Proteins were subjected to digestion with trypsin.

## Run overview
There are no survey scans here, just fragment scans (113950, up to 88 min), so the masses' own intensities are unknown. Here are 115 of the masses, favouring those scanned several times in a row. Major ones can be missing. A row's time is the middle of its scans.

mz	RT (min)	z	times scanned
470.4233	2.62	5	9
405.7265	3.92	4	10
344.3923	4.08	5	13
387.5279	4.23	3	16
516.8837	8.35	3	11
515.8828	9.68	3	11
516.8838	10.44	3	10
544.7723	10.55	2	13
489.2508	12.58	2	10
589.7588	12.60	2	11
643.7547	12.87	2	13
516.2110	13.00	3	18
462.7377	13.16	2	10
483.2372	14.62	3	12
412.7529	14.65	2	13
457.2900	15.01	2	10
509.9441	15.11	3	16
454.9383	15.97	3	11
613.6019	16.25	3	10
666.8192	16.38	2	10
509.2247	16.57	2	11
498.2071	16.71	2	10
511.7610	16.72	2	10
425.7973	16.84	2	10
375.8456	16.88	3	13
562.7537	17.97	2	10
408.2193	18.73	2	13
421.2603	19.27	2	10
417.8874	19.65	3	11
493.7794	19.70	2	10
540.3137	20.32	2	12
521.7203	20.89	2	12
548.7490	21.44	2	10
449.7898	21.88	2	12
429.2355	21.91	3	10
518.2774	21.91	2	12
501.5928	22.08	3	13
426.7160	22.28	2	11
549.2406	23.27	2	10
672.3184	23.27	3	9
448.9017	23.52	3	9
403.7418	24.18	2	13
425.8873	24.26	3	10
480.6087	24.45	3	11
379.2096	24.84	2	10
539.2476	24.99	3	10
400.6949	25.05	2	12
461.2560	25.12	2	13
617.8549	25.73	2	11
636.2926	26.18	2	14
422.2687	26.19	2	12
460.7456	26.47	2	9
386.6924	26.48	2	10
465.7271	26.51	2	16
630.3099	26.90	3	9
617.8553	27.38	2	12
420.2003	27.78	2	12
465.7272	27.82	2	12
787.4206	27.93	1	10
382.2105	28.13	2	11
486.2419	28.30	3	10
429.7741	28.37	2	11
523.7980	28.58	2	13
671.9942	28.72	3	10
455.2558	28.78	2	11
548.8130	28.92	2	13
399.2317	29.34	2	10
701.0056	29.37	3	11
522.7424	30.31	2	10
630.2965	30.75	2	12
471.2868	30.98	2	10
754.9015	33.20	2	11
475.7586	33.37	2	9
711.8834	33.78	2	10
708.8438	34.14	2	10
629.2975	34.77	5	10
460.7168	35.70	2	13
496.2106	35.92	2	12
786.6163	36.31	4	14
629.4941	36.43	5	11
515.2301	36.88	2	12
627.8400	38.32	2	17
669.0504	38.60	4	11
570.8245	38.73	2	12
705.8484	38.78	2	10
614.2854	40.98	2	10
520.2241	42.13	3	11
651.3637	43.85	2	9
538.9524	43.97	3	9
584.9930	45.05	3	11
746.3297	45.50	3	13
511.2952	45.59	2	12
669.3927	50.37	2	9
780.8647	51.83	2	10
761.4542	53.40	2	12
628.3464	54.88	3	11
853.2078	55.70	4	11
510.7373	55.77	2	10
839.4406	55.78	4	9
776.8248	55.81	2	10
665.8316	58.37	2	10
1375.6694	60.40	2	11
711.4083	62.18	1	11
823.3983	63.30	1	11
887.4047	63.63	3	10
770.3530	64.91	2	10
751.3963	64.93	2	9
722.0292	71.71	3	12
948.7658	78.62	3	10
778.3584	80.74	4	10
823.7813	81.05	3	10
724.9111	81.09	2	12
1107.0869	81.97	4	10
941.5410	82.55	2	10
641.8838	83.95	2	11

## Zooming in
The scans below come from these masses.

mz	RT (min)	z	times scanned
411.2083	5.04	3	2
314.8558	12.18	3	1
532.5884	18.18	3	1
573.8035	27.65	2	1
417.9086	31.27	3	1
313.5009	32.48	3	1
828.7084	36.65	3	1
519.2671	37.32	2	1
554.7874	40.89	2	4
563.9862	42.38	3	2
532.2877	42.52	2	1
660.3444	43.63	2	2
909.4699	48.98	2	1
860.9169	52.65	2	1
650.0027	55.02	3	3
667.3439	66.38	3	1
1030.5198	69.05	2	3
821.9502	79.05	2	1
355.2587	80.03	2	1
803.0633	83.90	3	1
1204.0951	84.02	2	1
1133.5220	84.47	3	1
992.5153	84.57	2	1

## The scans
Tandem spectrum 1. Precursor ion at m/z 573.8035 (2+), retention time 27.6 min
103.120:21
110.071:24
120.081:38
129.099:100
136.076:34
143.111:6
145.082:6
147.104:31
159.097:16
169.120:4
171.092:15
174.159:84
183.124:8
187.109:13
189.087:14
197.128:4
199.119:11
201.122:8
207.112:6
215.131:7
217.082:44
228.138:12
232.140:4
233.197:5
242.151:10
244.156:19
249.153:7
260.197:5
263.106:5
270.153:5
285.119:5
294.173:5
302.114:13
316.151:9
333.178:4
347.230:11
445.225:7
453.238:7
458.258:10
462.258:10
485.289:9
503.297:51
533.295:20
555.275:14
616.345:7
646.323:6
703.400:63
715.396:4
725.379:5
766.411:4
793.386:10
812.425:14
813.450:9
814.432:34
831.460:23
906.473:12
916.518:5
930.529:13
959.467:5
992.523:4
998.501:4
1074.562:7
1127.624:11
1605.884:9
Peak identities: 189.087 [a(2)], 217.082 [b(2)], 242.151 [int GIA], 260.197 [y(2)], 316.151 [b(3)], 347.230 [y(3)], 445.225 [y(4)-NH3], 462.258 [y(4)], 533.295 [y(5)], 703.400 [y(7)], 813.450 [y(8)-H2O], 814.432 [y(8)-NH3], 831.460 [y(8)], 930.529 [y(9)]
Suggested sequence: TDVQGIADSLK
Posterior probability: 99%

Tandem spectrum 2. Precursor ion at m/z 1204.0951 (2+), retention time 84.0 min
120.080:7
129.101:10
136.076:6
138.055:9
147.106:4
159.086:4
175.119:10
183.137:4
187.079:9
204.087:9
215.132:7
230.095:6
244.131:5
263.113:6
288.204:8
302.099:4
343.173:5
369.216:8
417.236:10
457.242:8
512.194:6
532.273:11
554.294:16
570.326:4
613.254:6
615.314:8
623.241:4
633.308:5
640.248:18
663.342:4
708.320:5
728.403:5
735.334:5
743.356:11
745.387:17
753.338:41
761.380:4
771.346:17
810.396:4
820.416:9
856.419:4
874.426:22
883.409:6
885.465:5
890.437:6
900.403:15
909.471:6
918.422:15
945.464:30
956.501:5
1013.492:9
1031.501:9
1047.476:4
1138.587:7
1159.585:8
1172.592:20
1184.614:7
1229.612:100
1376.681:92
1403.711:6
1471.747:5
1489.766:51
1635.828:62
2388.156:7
Peak identities: 120.080 [immonium F], 175.119 [y(1)], 288.204 [y(2)], 302.099 [int GED], 532.273 [y(4)], 615.314 [y(11)++], 743.356 [a(7)], 745.387 [y(6)], 753.338 [b(7)-H2O], 771.346 [b(7)], 856.419 [y(7)-H2O], 874.426 [y(7)], 900.403 [b(8)-H2O], 918.422 [b(8)], 945.464 [y(8)], 1013.492 [b(9)-H2O], 1031.501 [b(9)], 1172.592 [y(10)], 1229.612 [y(11)], 1376.681 [y(12)], 1471.747 [y(13)-H2O], 1489.766 [y(13)]
Suggested sequence: EIGEDNIFLFGNLAENVDELR
Posterior probability: 99%

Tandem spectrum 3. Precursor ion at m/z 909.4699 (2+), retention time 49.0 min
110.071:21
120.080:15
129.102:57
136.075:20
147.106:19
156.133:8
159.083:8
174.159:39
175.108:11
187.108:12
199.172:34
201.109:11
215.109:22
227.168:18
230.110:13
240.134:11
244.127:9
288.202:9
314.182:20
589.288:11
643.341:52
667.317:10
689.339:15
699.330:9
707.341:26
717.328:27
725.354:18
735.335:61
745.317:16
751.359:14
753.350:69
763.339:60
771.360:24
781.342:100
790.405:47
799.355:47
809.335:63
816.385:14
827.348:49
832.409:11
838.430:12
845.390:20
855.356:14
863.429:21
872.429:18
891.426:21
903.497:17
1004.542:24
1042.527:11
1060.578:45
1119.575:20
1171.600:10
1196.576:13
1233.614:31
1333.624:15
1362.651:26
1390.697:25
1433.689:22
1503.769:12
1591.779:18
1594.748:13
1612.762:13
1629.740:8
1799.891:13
Peak identities: 120.080 [immonium F], 288.202 [y(2)], 643.341 [y(5)], 790.405 [y(6)], 903.497 [y(7)], 1004.542 [y(8)], 1119.575 [y(9)], 1233.614 [y(10)], 1362.651 [y(11)], 1433.689 [y(12)], 1591.779 [y(14)]
Suggested sequence: LISAAENDTIFPEELR
Posterior probability: 99%

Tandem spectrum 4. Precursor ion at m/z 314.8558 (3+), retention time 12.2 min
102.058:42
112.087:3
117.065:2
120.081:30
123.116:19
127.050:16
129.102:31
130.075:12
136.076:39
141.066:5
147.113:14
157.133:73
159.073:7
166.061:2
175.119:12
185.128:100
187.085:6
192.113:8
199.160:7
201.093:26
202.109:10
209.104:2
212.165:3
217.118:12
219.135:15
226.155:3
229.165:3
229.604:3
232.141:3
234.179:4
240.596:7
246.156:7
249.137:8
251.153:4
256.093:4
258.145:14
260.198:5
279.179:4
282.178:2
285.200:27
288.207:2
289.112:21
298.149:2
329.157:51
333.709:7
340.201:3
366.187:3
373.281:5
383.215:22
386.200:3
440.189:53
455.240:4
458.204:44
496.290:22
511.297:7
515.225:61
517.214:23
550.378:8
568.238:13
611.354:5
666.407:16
Peak identities: 112.087 [immonium R-NH3], 136.076 [immonium Y], 175.119 [y(1)], 192.113 [y(3)++], 246.156 [y(2)], 333.709 [y(6)++], 340.201 [b(6)-H2O++], 366.187 [y(3)-NH3], 383.215 [y(3)], 496.290 [y(4)], 666.407 [y(6)]
Suggested sequence: LYGLIHAR
Posterior probability: 90%

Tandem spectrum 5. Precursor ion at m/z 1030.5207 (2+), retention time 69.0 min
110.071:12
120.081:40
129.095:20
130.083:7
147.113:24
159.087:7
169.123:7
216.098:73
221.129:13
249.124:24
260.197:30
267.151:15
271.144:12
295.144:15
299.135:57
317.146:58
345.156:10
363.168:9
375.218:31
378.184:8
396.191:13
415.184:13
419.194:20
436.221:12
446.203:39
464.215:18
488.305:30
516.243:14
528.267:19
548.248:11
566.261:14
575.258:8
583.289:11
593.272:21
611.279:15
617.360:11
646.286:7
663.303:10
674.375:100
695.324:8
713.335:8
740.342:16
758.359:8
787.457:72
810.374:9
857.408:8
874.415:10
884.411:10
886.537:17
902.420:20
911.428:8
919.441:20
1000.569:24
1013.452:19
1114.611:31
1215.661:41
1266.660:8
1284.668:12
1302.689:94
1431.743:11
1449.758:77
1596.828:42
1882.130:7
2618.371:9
Peak identities: 120.081 [immonium F], 147.113 [y(1)], 216.098 [b(2)], 221.129 [int TF-CO], 249.124 [int TF], 260.197 [y(2)], 267.151 [int FF-CO], 295.144 [int FF], 299.135 [b(3)-H2O], 317.146 [b(3)], 345.156 [int NTF-H2O], 363.168 [int NTF], 378.184 [int TFF-H2O], 396.191 [int TFF], 415.184 [int GEID], 436.221 [a(4)], 446.203 [b(4)-H2O], 464.215 [b(4)], 488.305 [y(4)], 583.289 [a(5)], 593.272 [b(5)-H2O], 611.279 [b(5)], 674.375 [y(6)], 740.342 [b(6)-H2O], 758.359 [b(6)], 787.457 [y(7)], 1000.569 [y(9)], 1114.611 [y(10)], 1215.661 [y(11)], 1302.689 [y(12)], 1431.743 [y(13)-H2O], 1449.758 [y(13)], 1596.828 [y(14)]
Suggested sequence: TNTFFFSTNNVIGEIDIK
Posterior probability: 99%

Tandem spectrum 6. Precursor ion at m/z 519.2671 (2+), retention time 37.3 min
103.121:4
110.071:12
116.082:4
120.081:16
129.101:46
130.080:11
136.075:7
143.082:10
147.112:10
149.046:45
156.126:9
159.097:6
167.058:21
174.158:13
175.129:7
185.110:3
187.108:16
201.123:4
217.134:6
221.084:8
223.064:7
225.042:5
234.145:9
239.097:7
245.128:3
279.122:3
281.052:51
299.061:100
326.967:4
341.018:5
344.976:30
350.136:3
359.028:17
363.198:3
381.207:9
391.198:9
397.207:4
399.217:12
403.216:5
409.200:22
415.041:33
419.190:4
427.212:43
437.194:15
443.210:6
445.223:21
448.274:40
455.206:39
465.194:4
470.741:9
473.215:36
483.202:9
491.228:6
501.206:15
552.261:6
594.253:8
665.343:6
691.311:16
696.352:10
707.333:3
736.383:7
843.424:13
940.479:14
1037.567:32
Peak identities: 120.081 [immonium F], 129.101 [y(1)-H2O], 147.112 [y(1)], 234.145 [y(2)], 445.223 [y(4)-NH3], 470.741 [y(8)++], 691.311 [b(6)], 696.352 [y(6)], 843.424 [y(7)], 940.479 [y(8)]
Suggested sequence: PPFFSDISK
Posterior probability: 85%

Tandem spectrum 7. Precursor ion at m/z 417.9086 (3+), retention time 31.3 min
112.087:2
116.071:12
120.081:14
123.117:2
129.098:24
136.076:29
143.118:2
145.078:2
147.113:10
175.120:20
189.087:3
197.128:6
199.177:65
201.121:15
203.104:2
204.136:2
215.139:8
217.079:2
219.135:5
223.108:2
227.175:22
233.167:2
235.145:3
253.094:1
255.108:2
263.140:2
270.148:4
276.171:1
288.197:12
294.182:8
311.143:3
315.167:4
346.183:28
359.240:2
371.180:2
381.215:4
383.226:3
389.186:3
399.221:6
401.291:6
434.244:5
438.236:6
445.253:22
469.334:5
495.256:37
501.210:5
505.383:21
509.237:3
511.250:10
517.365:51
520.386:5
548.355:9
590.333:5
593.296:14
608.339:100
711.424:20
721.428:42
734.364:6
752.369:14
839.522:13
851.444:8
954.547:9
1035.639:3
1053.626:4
Peak identities: 112.087 [immonium R-NH3], 120.081 [immonium F], 136.076 [immonium Y], 175.120 [y(1)], 189.087 [a(2)], 217.079 [b(2)], 288.197 [y(2)], 401.291 [y(3)], 548.355 [y(4)], 711.424 [y(5)], 839.522 [y(6)], 851.444 [b(7)], 1035.639 [y(8)]
Suggested sequence: TDPVKYFIIR
Posterior probability: 99%

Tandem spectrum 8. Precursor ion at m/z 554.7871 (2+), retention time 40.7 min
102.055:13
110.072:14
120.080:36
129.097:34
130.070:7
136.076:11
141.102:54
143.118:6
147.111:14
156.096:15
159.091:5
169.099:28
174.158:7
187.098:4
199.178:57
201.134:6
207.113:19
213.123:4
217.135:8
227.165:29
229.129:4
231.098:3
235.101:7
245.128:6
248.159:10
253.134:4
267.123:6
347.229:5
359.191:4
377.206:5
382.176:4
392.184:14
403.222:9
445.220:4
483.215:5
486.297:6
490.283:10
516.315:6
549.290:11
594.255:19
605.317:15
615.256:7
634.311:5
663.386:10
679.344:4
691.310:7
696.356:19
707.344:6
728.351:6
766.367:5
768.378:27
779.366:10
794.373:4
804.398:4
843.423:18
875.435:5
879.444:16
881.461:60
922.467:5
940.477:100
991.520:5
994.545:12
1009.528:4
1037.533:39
Compared with scan 6, the neutral mass is about 71.04 Da heavier. The peaks in common include that scan's y(1), y(6), y(7) and y(8).
Peak identities: 120.080 [immonium F], 141.102 [a(2)], 147.111 [y(1)], 169.099 [b(2)], 347.229 [y(3)], 382.176 [int FFS], 549.290 [y(5)], 594.255 [int PFFSD], 691.310 [int PPFFSD], 696.356 [y(6)], 707.344 [int PFFSDI], 843.423 [y(7)], 875.435 [b(8)], 922.467 [y(8)-H2O], 940.477 [y(8)], 1037.533 [y(9)]
Suggested sequence: APPFFSDISK
Posterior probability: 99%
Likely co-fragmented peptide: LGEHNIDVLEGNEQFINAAK (4+), giving 516.315 [y(5)], 663.386 [y(6)], 779.366 [b(7)], 991.520 [b(9)]

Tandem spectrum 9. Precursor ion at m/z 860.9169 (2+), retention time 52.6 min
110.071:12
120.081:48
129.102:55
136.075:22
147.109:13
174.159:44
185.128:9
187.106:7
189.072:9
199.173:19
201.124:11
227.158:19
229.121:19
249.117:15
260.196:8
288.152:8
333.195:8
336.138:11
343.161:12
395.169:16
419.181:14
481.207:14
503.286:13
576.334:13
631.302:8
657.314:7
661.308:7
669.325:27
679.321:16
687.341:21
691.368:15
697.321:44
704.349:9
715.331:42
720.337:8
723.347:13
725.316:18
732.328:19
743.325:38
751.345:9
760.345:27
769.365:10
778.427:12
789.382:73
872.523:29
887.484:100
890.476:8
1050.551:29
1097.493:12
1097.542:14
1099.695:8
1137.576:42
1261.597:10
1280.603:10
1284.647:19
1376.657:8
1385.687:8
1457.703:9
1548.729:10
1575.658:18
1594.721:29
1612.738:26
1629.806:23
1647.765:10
Peak identities: 120.081 [immonium F], 129.102 [y(1)-H2O], 136.075 [immonium Y], 189.072 [b(2)], 260.196 [y(2)], 336.138 [b(3)], 343.161 [int VDQ], 419.181 [b(4)-H2O], 576.334 [y(5)], 691.368 [y(6)], 887.484 [y(8)], 1050.551 [y(9)], 1137.576 [y(10)], 1284.647 [y(11)], 1385.687 [y(12)]
Suggested sequence: MGFTFSYPVDQTSLK
Posterior probability: 99%

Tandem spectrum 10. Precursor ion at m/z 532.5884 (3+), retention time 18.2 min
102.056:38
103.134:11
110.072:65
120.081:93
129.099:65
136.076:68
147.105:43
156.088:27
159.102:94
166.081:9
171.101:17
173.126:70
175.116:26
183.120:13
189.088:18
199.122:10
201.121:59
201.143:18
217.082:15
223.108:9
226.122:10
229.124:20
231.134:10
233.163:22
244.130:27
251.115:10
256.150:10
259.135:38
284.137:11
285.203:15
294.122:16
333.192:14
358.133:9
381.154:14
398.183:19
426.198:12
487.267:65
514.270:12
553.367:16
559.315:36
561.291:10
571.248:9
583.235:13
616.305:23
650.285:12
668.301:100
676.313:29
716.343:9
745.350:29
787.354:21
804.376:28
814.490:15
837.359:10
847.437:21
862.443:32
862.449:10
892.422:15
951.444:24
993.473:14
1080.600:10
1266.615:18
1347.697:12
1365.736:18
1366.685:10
Peak identities: 102.056 [immonium E], 120.081 [immonium F], 175.116 [y(1)], 244.130 [y(4)++], 487.267 [y(4)], 616.305 [y(5)], 745.350 [y(6)], 892.422 [y(7)], 993.473 [y(8)]
Suggested sequence: SVVSTETFEEPSQR
Posterior probability: 90%

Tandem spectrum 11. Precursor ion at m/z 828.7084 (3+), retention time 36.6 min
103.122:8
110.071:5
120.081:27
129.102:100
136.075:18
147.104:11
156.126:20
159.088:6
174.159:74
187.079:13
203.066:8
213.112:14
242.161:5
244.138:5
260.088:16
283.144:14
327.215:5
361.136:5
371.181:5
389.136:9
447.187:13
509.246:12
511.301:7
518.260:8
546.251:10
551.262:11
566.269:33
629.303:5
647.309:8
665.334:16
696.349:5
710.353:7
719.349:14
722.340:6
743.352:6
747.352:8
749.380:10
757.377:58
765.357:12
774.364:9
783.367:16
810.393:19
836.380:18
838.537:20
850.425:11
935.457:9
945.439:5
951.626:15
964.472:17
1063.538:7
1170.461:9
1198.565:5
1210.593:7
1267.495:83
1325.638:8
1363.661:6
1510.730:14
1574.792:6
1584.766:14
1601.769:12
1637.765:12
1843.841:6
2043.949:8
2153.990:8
Peak identities: 120.081 [immonium F], 129.102 [y(1)-H2O], 136.075 [immonium Y], 283.144 [a(2)], 749.380 [y(6)], 850.425 [y(7)], 964.472 [y(8)], 1063.538 [y(9)], 1325.638 [y(11)], 1843.841 [y(15)], 2153.990 [y(18)-H2O]
Suggested sequence: FYQAEM(ox)EELDFVNTTEESRK selected as M+2
Posterior probability: 90%

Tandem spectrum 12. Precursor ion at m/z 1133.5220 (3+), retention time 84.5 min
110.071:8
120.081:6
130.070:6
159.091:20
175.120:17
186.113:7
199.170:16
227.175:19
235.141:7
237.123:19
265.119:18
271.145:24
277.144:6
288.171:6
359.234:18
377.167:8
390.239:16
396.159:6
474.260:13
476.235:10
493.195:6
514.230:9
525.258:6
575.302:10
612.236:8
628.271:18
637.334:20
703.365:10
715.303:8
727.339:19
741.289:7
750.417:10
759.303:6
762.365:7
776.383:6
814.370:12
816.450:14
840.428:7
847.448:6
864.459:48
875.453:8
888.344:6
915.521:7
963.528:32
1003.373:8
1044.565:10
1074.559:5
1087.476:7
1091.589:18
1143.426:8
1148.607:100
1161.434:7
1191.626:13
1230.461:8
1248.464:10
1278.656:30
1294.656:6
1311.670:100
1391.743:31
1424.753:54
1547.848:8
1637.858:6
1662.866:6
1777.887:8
Peak identities: 120.081 [immonium F], 159.091 [immonium W], 175.120 [y(1)], 237.123 [a(2)], 265.119 [b(2)], 396.159 [b(3)], 493.195 [int TDFE], 514.230 [int PTWE], 612.236 [b(5)], 628.271 [int PTWEN], 637.334 [y(5)], 727.339 [int PTWENV], 741.289 [b(6)-H2O], 750.417 [y(6)], 759.303 [b(6)], 864.459 [y(7)], 875.453 [y(15)-NH3++], 888.344 [b(7)], 963.528 [y(8)], 1003.373 [b(8)], 1074.559 [y(9)-NH3], 1091.589 [y(9)], 1143.426 [b(10)-H2O], 1148.607 [y(10)], 1161.434 [b(10)], 1230.461 [b(11)-H2O], 1248.464 [b(11)], 1294.656 [y(11)-NH3], 1311.670 [y(11)], 1424.753 [y(12)], 1637.858 [y(14)]
Suggested sequence: TYMTDFEDSASPTWENVIYGQVNLYDAIR
Posterior probability: 99%
Likely co-fragmented peptide: IIYVDDGVLSFEVLQVVDDK (2+), giving 227.175 [b(2)], 377.167 [y(3)], 390.239 [b(3)], 476.235 [y(4)], 575.302 [y(5)], 703.365 [y(6)], 776.383 [b(7)], 816.450 [y(7)], 915.521 [y(8)], 1044.565 [y(9)], 1191.626 [y(10)], 1278.656 [y(11)], 1391.743 [y(12)], 1662.866 [y(15)], 1777.887 [y(16)]

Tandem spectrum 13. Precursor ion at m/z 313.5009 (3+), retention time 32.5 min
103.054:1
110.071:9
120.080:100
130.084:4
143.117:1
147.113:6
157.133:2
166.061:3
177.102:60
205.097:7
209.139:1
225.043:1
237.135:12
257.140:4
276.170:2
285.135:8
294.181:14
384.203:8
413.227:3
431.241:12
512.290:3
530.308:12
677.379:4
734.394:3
Peak identities: 110.071 [immonium H], 120.080 [immonium F], 147.113 [y(1)], 177.102 [a(2)], 205.097 [b(2)], 209.139 [int VH-CO], 237.135 [int VH], 257.140 [int HF-CO], 276.170 [y(2)-H2O], 285.135 [int HF], 294.181 [y(2)], 384.203 [int FVH], 413.227 [y(3)-H2O], 431.241 [y(3)], 530.308 [y(4)], 677.379 [y(5)], 734.394 [y(6)]
Suggested sequence: GFGFVHFK
Posterior probability: 99%

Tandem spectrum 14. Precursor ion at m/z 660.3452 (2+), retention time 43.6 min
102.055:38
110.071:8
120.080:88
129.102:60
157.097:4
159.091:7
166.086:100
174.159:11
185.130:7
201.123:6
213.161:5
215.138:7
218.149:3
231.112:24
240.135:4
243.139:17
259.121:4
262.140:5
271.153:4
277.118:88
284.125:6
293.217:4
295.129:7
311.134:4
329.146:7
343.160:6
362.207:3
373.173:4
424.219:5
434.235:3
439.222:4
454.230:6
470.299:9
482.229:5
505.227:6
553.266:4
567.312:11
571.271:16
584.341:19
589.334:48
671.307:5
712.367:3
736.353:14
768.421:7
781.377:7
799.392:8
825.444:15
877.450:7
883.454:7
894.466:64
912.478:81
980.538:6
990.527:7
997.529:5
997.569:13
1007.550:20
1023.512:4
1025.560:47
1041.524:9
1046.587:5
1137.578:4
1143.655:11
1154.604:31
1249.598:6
Peak identities: 102.055 [immonium E], 120.080 [immonium F], 166.086 [y(1)], 201.123 [int SL], 277.118 [y(2)-H2O], 295.129 [y(2)], 329.146 [int PSGS], 343.160 [int LDN], 470.299 [b(4)], 567.312 [b(5)-NH3], 571.271 [int PSGSLE], 584.341 [b(5)], 736.353 [y(7)], 768.421 [b(7)], 825.444 [b(8)], 894.466 [b(9)-H2O], 912.478 [b(9)], 997.569 [a(10)], 1007.550 [b(10)-H2O], 1025.560 [b(10)], 1137.578 [b(11)-NH3], 1154.604 [b(11)]
Suggested sequence: IKLDNPSGSLEF
Posterior probability: 99%

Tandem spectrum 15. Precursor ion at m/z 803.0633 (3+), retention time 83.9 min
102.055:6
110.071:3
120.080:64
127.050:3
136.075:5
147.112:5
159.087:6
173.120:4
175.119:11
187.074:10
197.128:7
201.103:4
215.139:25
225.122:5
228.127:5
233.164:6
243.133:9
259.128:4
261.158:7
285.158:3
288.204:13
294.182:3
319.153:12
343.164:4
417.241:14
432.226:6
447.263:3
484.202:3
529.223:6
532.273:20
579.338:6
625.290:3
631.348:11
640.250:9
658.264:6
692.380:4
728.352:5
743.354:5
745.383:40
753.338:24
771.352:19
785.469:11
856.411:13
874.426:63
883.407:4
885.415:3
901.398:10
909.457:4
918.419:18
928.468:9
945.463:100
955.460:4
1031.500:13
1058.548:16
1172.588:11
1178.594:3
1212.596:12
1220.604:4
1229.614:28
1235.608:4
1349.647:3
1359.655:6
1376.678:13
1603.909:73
The same neutral mass as scan 2, in a different charge state and at about the same time. Shared peaks include scan 2's y(2), y(4), y(6), y(7), y(8), y(10), y(11) and y(12).
Peak identities: 102.055 [a(1)], 120.080 [immonium F], 175.119 [y(1)], 215.139 [a(2)], 225.122 [b(2)-H2O], 233.164 [int IF-CO], 243.133 [b(2)], 261.158 [int IF], 285.158 [int GNL], 288.204 [y(2)], 343.164 [int DNI], 417.241 [y(3)], 432.226 [int LFGN], 532.273 [y(4)], 631.348 [y(5)], 640.250 [b(6)-H2O], 658.264 [b(6)], 728.352 [y(6)-NH3], 743.354 [a(7)], 745.383 [y(6)], 753.338 [b(7)-H2O], 771.352 [b(7)], 856.411 [y(7)-H2O], 874.426 [y(7)], 901.398 [b(8)-NH3], 918.419 [b(8)], 945.463 [y(8)], 1031.500 [b(9)], 1058.548 [y(9)], 1172.588 [y(10)], 1212.596 [y(11)-NH3], 1229.614 [y(11)], 1349.647 [b(12)], 1359.655 [y(12)-NH3], 1376.678 [y(12)]
Suggested sequence: EIGEDNIFLFGNLAENVDELR
Posterior probability: 99%

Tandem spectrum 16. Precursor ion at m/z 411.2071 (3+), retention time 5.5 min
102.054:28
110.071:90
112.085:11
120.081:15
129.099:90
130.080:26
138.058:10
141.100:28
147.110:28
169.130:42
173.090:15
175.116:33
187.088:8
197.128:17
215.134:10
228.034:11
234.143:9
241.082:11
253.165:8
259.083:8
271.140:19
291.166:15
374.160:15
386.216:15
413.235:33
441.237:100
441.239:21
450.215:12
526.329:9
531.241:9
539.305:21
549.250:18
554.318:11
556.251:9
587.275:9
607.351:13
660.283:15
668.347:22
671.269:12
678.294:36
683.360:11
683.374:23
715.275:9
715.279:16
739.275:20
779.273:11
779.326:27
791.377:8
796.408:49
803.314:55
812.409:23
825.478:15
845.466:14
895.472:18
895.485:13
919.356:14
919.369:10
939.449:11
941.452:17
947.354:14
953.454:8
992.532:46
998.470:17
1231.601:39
Peak identities: 102.054 [immonium E], 110.071 [immonium H], 120.081 [immonium F], 147.110 [y(1)], 234.143 [y(2)], 291.166 [y(3)], 413.235 [a(3)], 441.237 [b(3)], 531.241 [y(5)-H2O], 549.250 [y(5)], 554.318 [b(4)], 660.283 [y(6)-H2O], 678.294 [y(6)], 683.360 [b(5)], 791.377 [y(7)], 812.409 [b(6)], 941.452 [b(7)], 998.470 [b(8)], 1231.601 [p]
Suggested sequence: RFHIEEEGSK
Posterior probability: 99%

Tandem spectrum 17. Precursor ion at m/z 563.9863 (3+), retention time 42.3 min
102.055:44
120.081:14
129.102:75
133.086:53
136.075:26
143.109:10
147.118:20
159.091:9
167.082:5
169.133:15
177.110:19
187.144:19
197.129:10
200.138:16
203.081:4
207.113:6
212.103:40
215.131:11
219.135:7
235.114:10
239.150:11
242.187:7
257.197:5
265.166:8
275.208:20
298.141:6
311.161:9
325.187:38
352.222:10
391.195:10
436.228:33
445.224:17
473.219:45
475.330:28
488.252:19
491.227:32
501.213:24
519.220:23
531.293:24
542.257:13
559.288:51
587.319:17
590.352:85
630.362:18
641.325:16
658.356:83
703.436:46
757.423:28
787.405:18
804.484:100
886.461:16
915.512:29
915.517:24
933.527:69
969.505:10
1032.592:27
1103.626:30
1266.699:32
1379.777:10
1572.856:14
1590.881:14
Peak identities: 102.055 [immonium E], 129.102 [y(1)-H2O], 136.075 [immonium Y], 169.133 [a(2)], 197.129 [b(2)], 212.103 [int PN], 242.187 [int LK], 257.197 [y(2)-H2O], 275.208 [y(2)], 325.187 [int PNL], 352.222 [y(6)++], 391.195 [int NLY], 488.252 [int PNLY], 559.288 [int PNLYA], 587.319 [b(5)], 590.352 [y(5)], 630.362 [a(6)], 641.325 [b(6)-NH3], 658.356 [b(6)], 703.436 [y(6)], 757.423 [b(7)], 804.484 [y(7)], 886.461 [b(8)], 915.517 [y(8)-H2O], 933.527 [y(8)], 969.505 [b(9)-H2O], 1032.592 [y(9)], 1103.626 [y(10)], 1266.699 [y(11)], 1379.777 [y(12)], 1572.856 [y(14)-H2O], 1590.881 [y(14)]
Suggested sequence: VPNLYAVETIDSLKK
Posterior probability: 99%

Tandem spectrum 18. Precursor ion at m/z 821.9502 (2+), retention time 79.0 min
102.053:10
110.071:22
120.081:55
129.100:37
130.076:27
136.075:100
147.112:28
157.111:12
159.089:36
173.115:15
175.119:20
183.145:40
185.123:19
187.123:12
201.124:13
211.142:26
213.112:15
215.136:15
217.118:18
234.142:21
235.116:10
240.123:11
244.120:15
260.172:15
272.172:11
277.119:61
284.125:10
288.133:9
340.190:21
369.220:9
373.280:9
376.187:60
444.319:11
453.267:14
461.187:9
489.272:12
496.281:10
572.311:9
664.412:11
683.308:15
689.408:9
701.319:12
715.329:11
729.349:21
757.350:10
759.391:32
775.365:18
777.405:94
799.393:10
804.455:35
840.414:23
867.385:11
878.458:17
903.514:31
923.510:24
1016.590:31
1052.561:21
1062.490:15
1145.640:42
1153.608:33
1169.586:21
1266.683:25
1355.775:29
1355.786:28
Peak identities: 102.053 [immonium E], 129.100 [y(1)-H2O], 147.112 [y(1)], 159.089 [immonium W], 217.118 [y(2)-NH3], 234.142 [y(2)], 288.133 [b(2)], 903.514 [y(8)], 1016.590 [y(9)], 1145.640 [y(10)], 1355.775 [y(12)]
Suggested sequence: WTPLELVDQTIISK
Posterior probability: 90%

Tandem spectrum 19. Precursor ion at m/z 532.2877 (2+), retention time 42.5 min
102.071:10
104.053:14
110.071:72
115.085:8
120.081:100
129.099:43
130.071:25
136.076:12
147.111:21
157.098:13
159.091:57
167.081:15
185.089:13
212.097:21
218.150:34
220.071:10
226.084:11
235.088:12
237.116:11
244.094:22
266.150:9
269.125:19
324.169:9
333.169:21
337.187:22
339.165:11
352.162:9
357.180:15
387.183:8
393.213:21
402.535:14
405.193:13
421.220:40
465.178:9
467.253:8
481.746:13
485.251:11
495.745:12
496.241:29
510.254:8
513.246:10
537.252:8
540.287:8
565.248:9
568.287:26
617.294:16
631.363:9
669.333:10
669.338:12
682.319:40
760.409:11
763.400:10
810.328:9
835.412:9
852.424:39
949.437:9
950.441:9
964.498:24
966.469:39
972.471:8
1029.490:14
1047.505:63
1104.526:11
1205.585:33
Peak identities: 120.081 [immonium F], 147.111 [y(1)], 157.098 [b(2)], 387.183 [y(3)-H2O], 405.193 [y(3)], 631.363 [y(5)], 760.409 [y(6)], 964.498 [y(8)]
Suggested sequence: VGFEILEEK
Posterior probability: 99%

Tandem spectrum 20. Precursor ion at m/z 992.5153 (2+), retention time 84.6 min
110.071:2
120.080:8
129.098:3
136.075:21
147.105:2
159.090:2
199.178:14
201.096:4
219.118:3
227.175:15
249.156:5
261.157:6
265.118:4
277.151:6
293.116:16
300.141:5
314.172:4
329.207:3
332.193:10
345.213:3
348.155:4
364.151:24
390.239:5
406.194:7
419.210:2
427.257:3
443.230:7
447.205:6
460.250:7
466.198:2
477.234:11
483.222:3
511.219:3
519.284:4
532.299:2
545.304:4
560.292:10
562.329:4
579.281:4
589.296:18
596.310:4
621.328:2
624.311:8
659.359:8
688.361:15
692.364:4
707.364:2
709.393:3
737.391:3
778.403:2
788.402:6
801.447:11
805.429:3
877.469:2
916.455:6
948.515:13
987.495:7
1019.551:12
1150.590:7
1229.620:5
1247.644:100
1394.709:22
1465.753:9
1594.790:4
Peak identities: 120.080 [immonium F], 136.075 [immonium Y], 199.178 [a(2)], 227.175 [b(2)], 261.157 [y(3)], 332.193 [y(4)], 348.155 [int EAF], 364.151 [int YEA], 390.239 [b(3)], 443.230 [y(5)-NH3], 447.205 [int AFPM], 460.250 [y(5)], 477.234 [int LYEA], 511.219 [int YEAF], 519.284 [b(4)], 560.292 [int PMAFL], 589.296 [y(6)], 659.359 [int PMAFLV], 688.361 [y(7)], 709.393 [a(6)], 737.391 [b(6)], 801.447 [y(8)], 948.515 [y(9)], 1019.551 [y(10)], 1150.590 [y(11)], 1229.620 [y(12)-H2O], 1247.644 [y(12)], 1394.709 [y(13)], 1465.753 [y(14)], 1594.790 [y(15)]
Suggested sequence: LLYEAFPMAFLVEQAGGK
Posterior probability: 99%

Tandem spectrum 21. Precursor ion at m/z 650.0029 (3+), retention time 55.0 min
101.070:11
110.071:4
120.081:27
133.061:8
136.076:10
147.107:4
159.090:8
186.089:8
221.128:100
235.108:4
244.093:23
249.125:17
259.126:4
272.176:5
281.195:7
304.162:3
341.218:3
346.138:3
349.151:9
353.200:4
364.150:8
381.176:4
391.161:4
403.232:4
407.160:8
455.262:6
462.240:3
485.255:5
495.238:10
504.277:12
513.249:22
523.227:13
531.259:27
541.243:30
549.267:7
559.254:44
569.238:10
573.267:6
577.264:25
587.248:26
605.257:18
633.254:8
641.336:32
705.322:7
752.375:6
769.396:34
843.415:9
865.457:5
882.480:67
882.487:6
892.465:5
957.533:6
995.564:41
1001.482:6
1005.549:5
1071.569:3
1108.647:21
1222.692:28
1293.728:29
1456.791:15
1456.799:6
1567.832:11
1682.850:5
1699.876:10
Peak identities: 101.070 [immonium Q], 110.071 [immonium H], 120.081 [immonium F], 136.076 [immonium Y], 186.089 [int AN], 221.128 [a(2)], 235.108 [int YA], 244.093 [int DQ], 249.125 [b(2)], 304.162 [y(2)], 341.218 [int NLI], 346.138 [b(3)-H2O], 349.151 [int YAN], 364.150 [b(3)], 391.161 [int FDQ], 403.232 [y(3)], 407.160 [int DQY], 504.277 [y(4)], 641.336 [y(5)], 752.375 [y(6)-NH3], 769.396 [y(6)], 865.457 [y(7)-NH3], 882.480 [y(7)], 995.564 [y(8)], 1108.647 [y(9)], 1222.692 [y(10)], 1293.728 [y(11)], 1456.791 [y(12)], 1567.832 [y(13)-NH3], 1682.850 [y(14)-NH3], 1699.876 [y(14)]
Suggested sequence: TFDQYANLILQHTVER
Posterior probability: 99%

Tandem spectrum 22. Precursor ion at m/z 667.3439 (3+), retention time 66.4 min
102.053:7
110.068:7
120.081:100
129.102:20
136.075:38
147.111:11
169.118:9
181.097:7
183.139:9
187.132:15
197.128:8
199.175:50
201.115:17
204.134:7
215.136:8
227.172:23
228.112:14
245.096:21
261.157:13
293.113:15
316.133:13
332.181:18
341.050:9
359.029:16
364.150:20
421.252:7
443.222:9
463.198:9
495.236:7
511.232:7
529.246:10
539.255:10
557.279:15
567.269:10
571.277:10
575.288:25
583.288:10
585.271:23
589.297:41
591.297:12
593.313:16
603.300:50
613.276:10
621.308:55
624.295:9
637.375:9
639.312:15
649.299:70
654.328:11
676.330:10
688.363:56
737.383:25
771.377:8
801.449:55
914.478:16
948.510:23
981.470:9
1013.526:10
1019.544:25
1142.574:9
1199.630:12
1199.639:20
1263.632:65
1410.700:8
Compared with scan 20, this peptide measures about 15.99 Da heavier. The peaks in common include that scan's b(2), b(6), y(3), y(6), y(7), y(8), y(9) and y(10). Shifted by that mass: that scan's y(12) to 1263.632, y(13) to 1410.700.
Peak identities: 102.053 [immonium E], 120.081 [immonium F], 129.102 [y(1)-H2O], 136.075 [immonium Y], 147.111 [y(1)], 204.134 [y(2)], 227.172 [b(2)], 245.096 [int PM(ox)], 261.157 [y(3)], 293.113 [int YE], 316.133 [int PM(ox)A], 364.150 [int YEA], 443.222 [y(5)-NH3], 463.198 [int AFPM(ox)], 571.277 [y(6)-H2O], 575.288 [y(11)-NH3++], 589.297 [y(6)], 688.363 [y(7)], 737.383 [b(6)], 801.449 [y(8)], 948.510 [y(9)], 981.470 [b(8)], 1019.544 [y(10)], 1199.639 [y(12)-CH4SO], 1263.632 [y(12)], 1410.700 [y(13)]
Suggested sequence: LLYEAFPM(ox)AFLVEQAGGK
Posterior probability: 99%

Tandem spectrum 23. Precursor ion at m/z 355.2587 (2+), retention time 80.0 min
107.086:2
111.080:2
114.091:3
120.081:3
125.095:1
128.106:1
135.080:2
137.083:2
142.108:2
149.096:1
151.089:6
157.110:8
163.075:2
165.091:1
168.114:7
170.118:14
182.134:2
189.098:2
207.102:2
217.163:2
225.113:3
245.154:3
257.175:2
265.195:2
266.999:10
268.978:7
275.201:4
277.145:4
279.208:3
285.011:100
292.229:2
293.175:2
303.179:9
Peak identities: nothing assigned
Suggested sequence: no reliable match

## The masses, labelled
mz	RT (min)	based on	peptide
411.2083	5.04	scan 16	RFHIEEEGSK
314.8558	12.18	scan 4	LYGLIHAR
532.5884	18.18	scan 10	SVVSTETFEEPSQR
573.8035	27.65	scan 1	TDVQGIADSLK
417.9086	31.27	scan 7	TDPVKYFIIR
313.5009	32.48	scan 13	GFGFVHFK
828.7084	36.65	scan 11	FYQAEM(ox)EELDFVNTTEESRK selected as M+2
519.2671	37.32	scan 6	PPFFSDISK
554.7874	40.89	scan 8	APPFFSDISK
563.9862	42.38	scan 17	VPNLYAVETIDSLKK
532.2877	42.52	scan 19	VGFEILEEK
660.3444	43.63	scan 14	IKLDNPSGSLEF
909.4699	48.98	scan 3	LISAAENDTIFPEELR
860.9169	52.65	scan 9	MGFTFSYPVDQTSLK
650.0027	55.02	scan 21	TFDQYANLILQHTVER
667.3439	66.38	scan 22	LLYEAFPM(ox)AFLVEQAGGK
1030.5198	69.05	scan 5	TNTFFFSTNNVIGEIDIK
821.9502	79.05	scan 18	WTPLELVDQTIISK
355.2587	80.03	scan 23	unlabelled
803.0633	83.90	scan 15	EIGEDNIFLFGNLAENVDELR
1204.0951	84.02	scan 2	EIGEDNIFLFGNLAENVDELR
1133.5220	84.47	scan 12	TYMTDFEDSASPTWENVIYGQVNLYDAIR
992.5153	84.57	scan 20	LLYEAFPMAFLVEQAGGK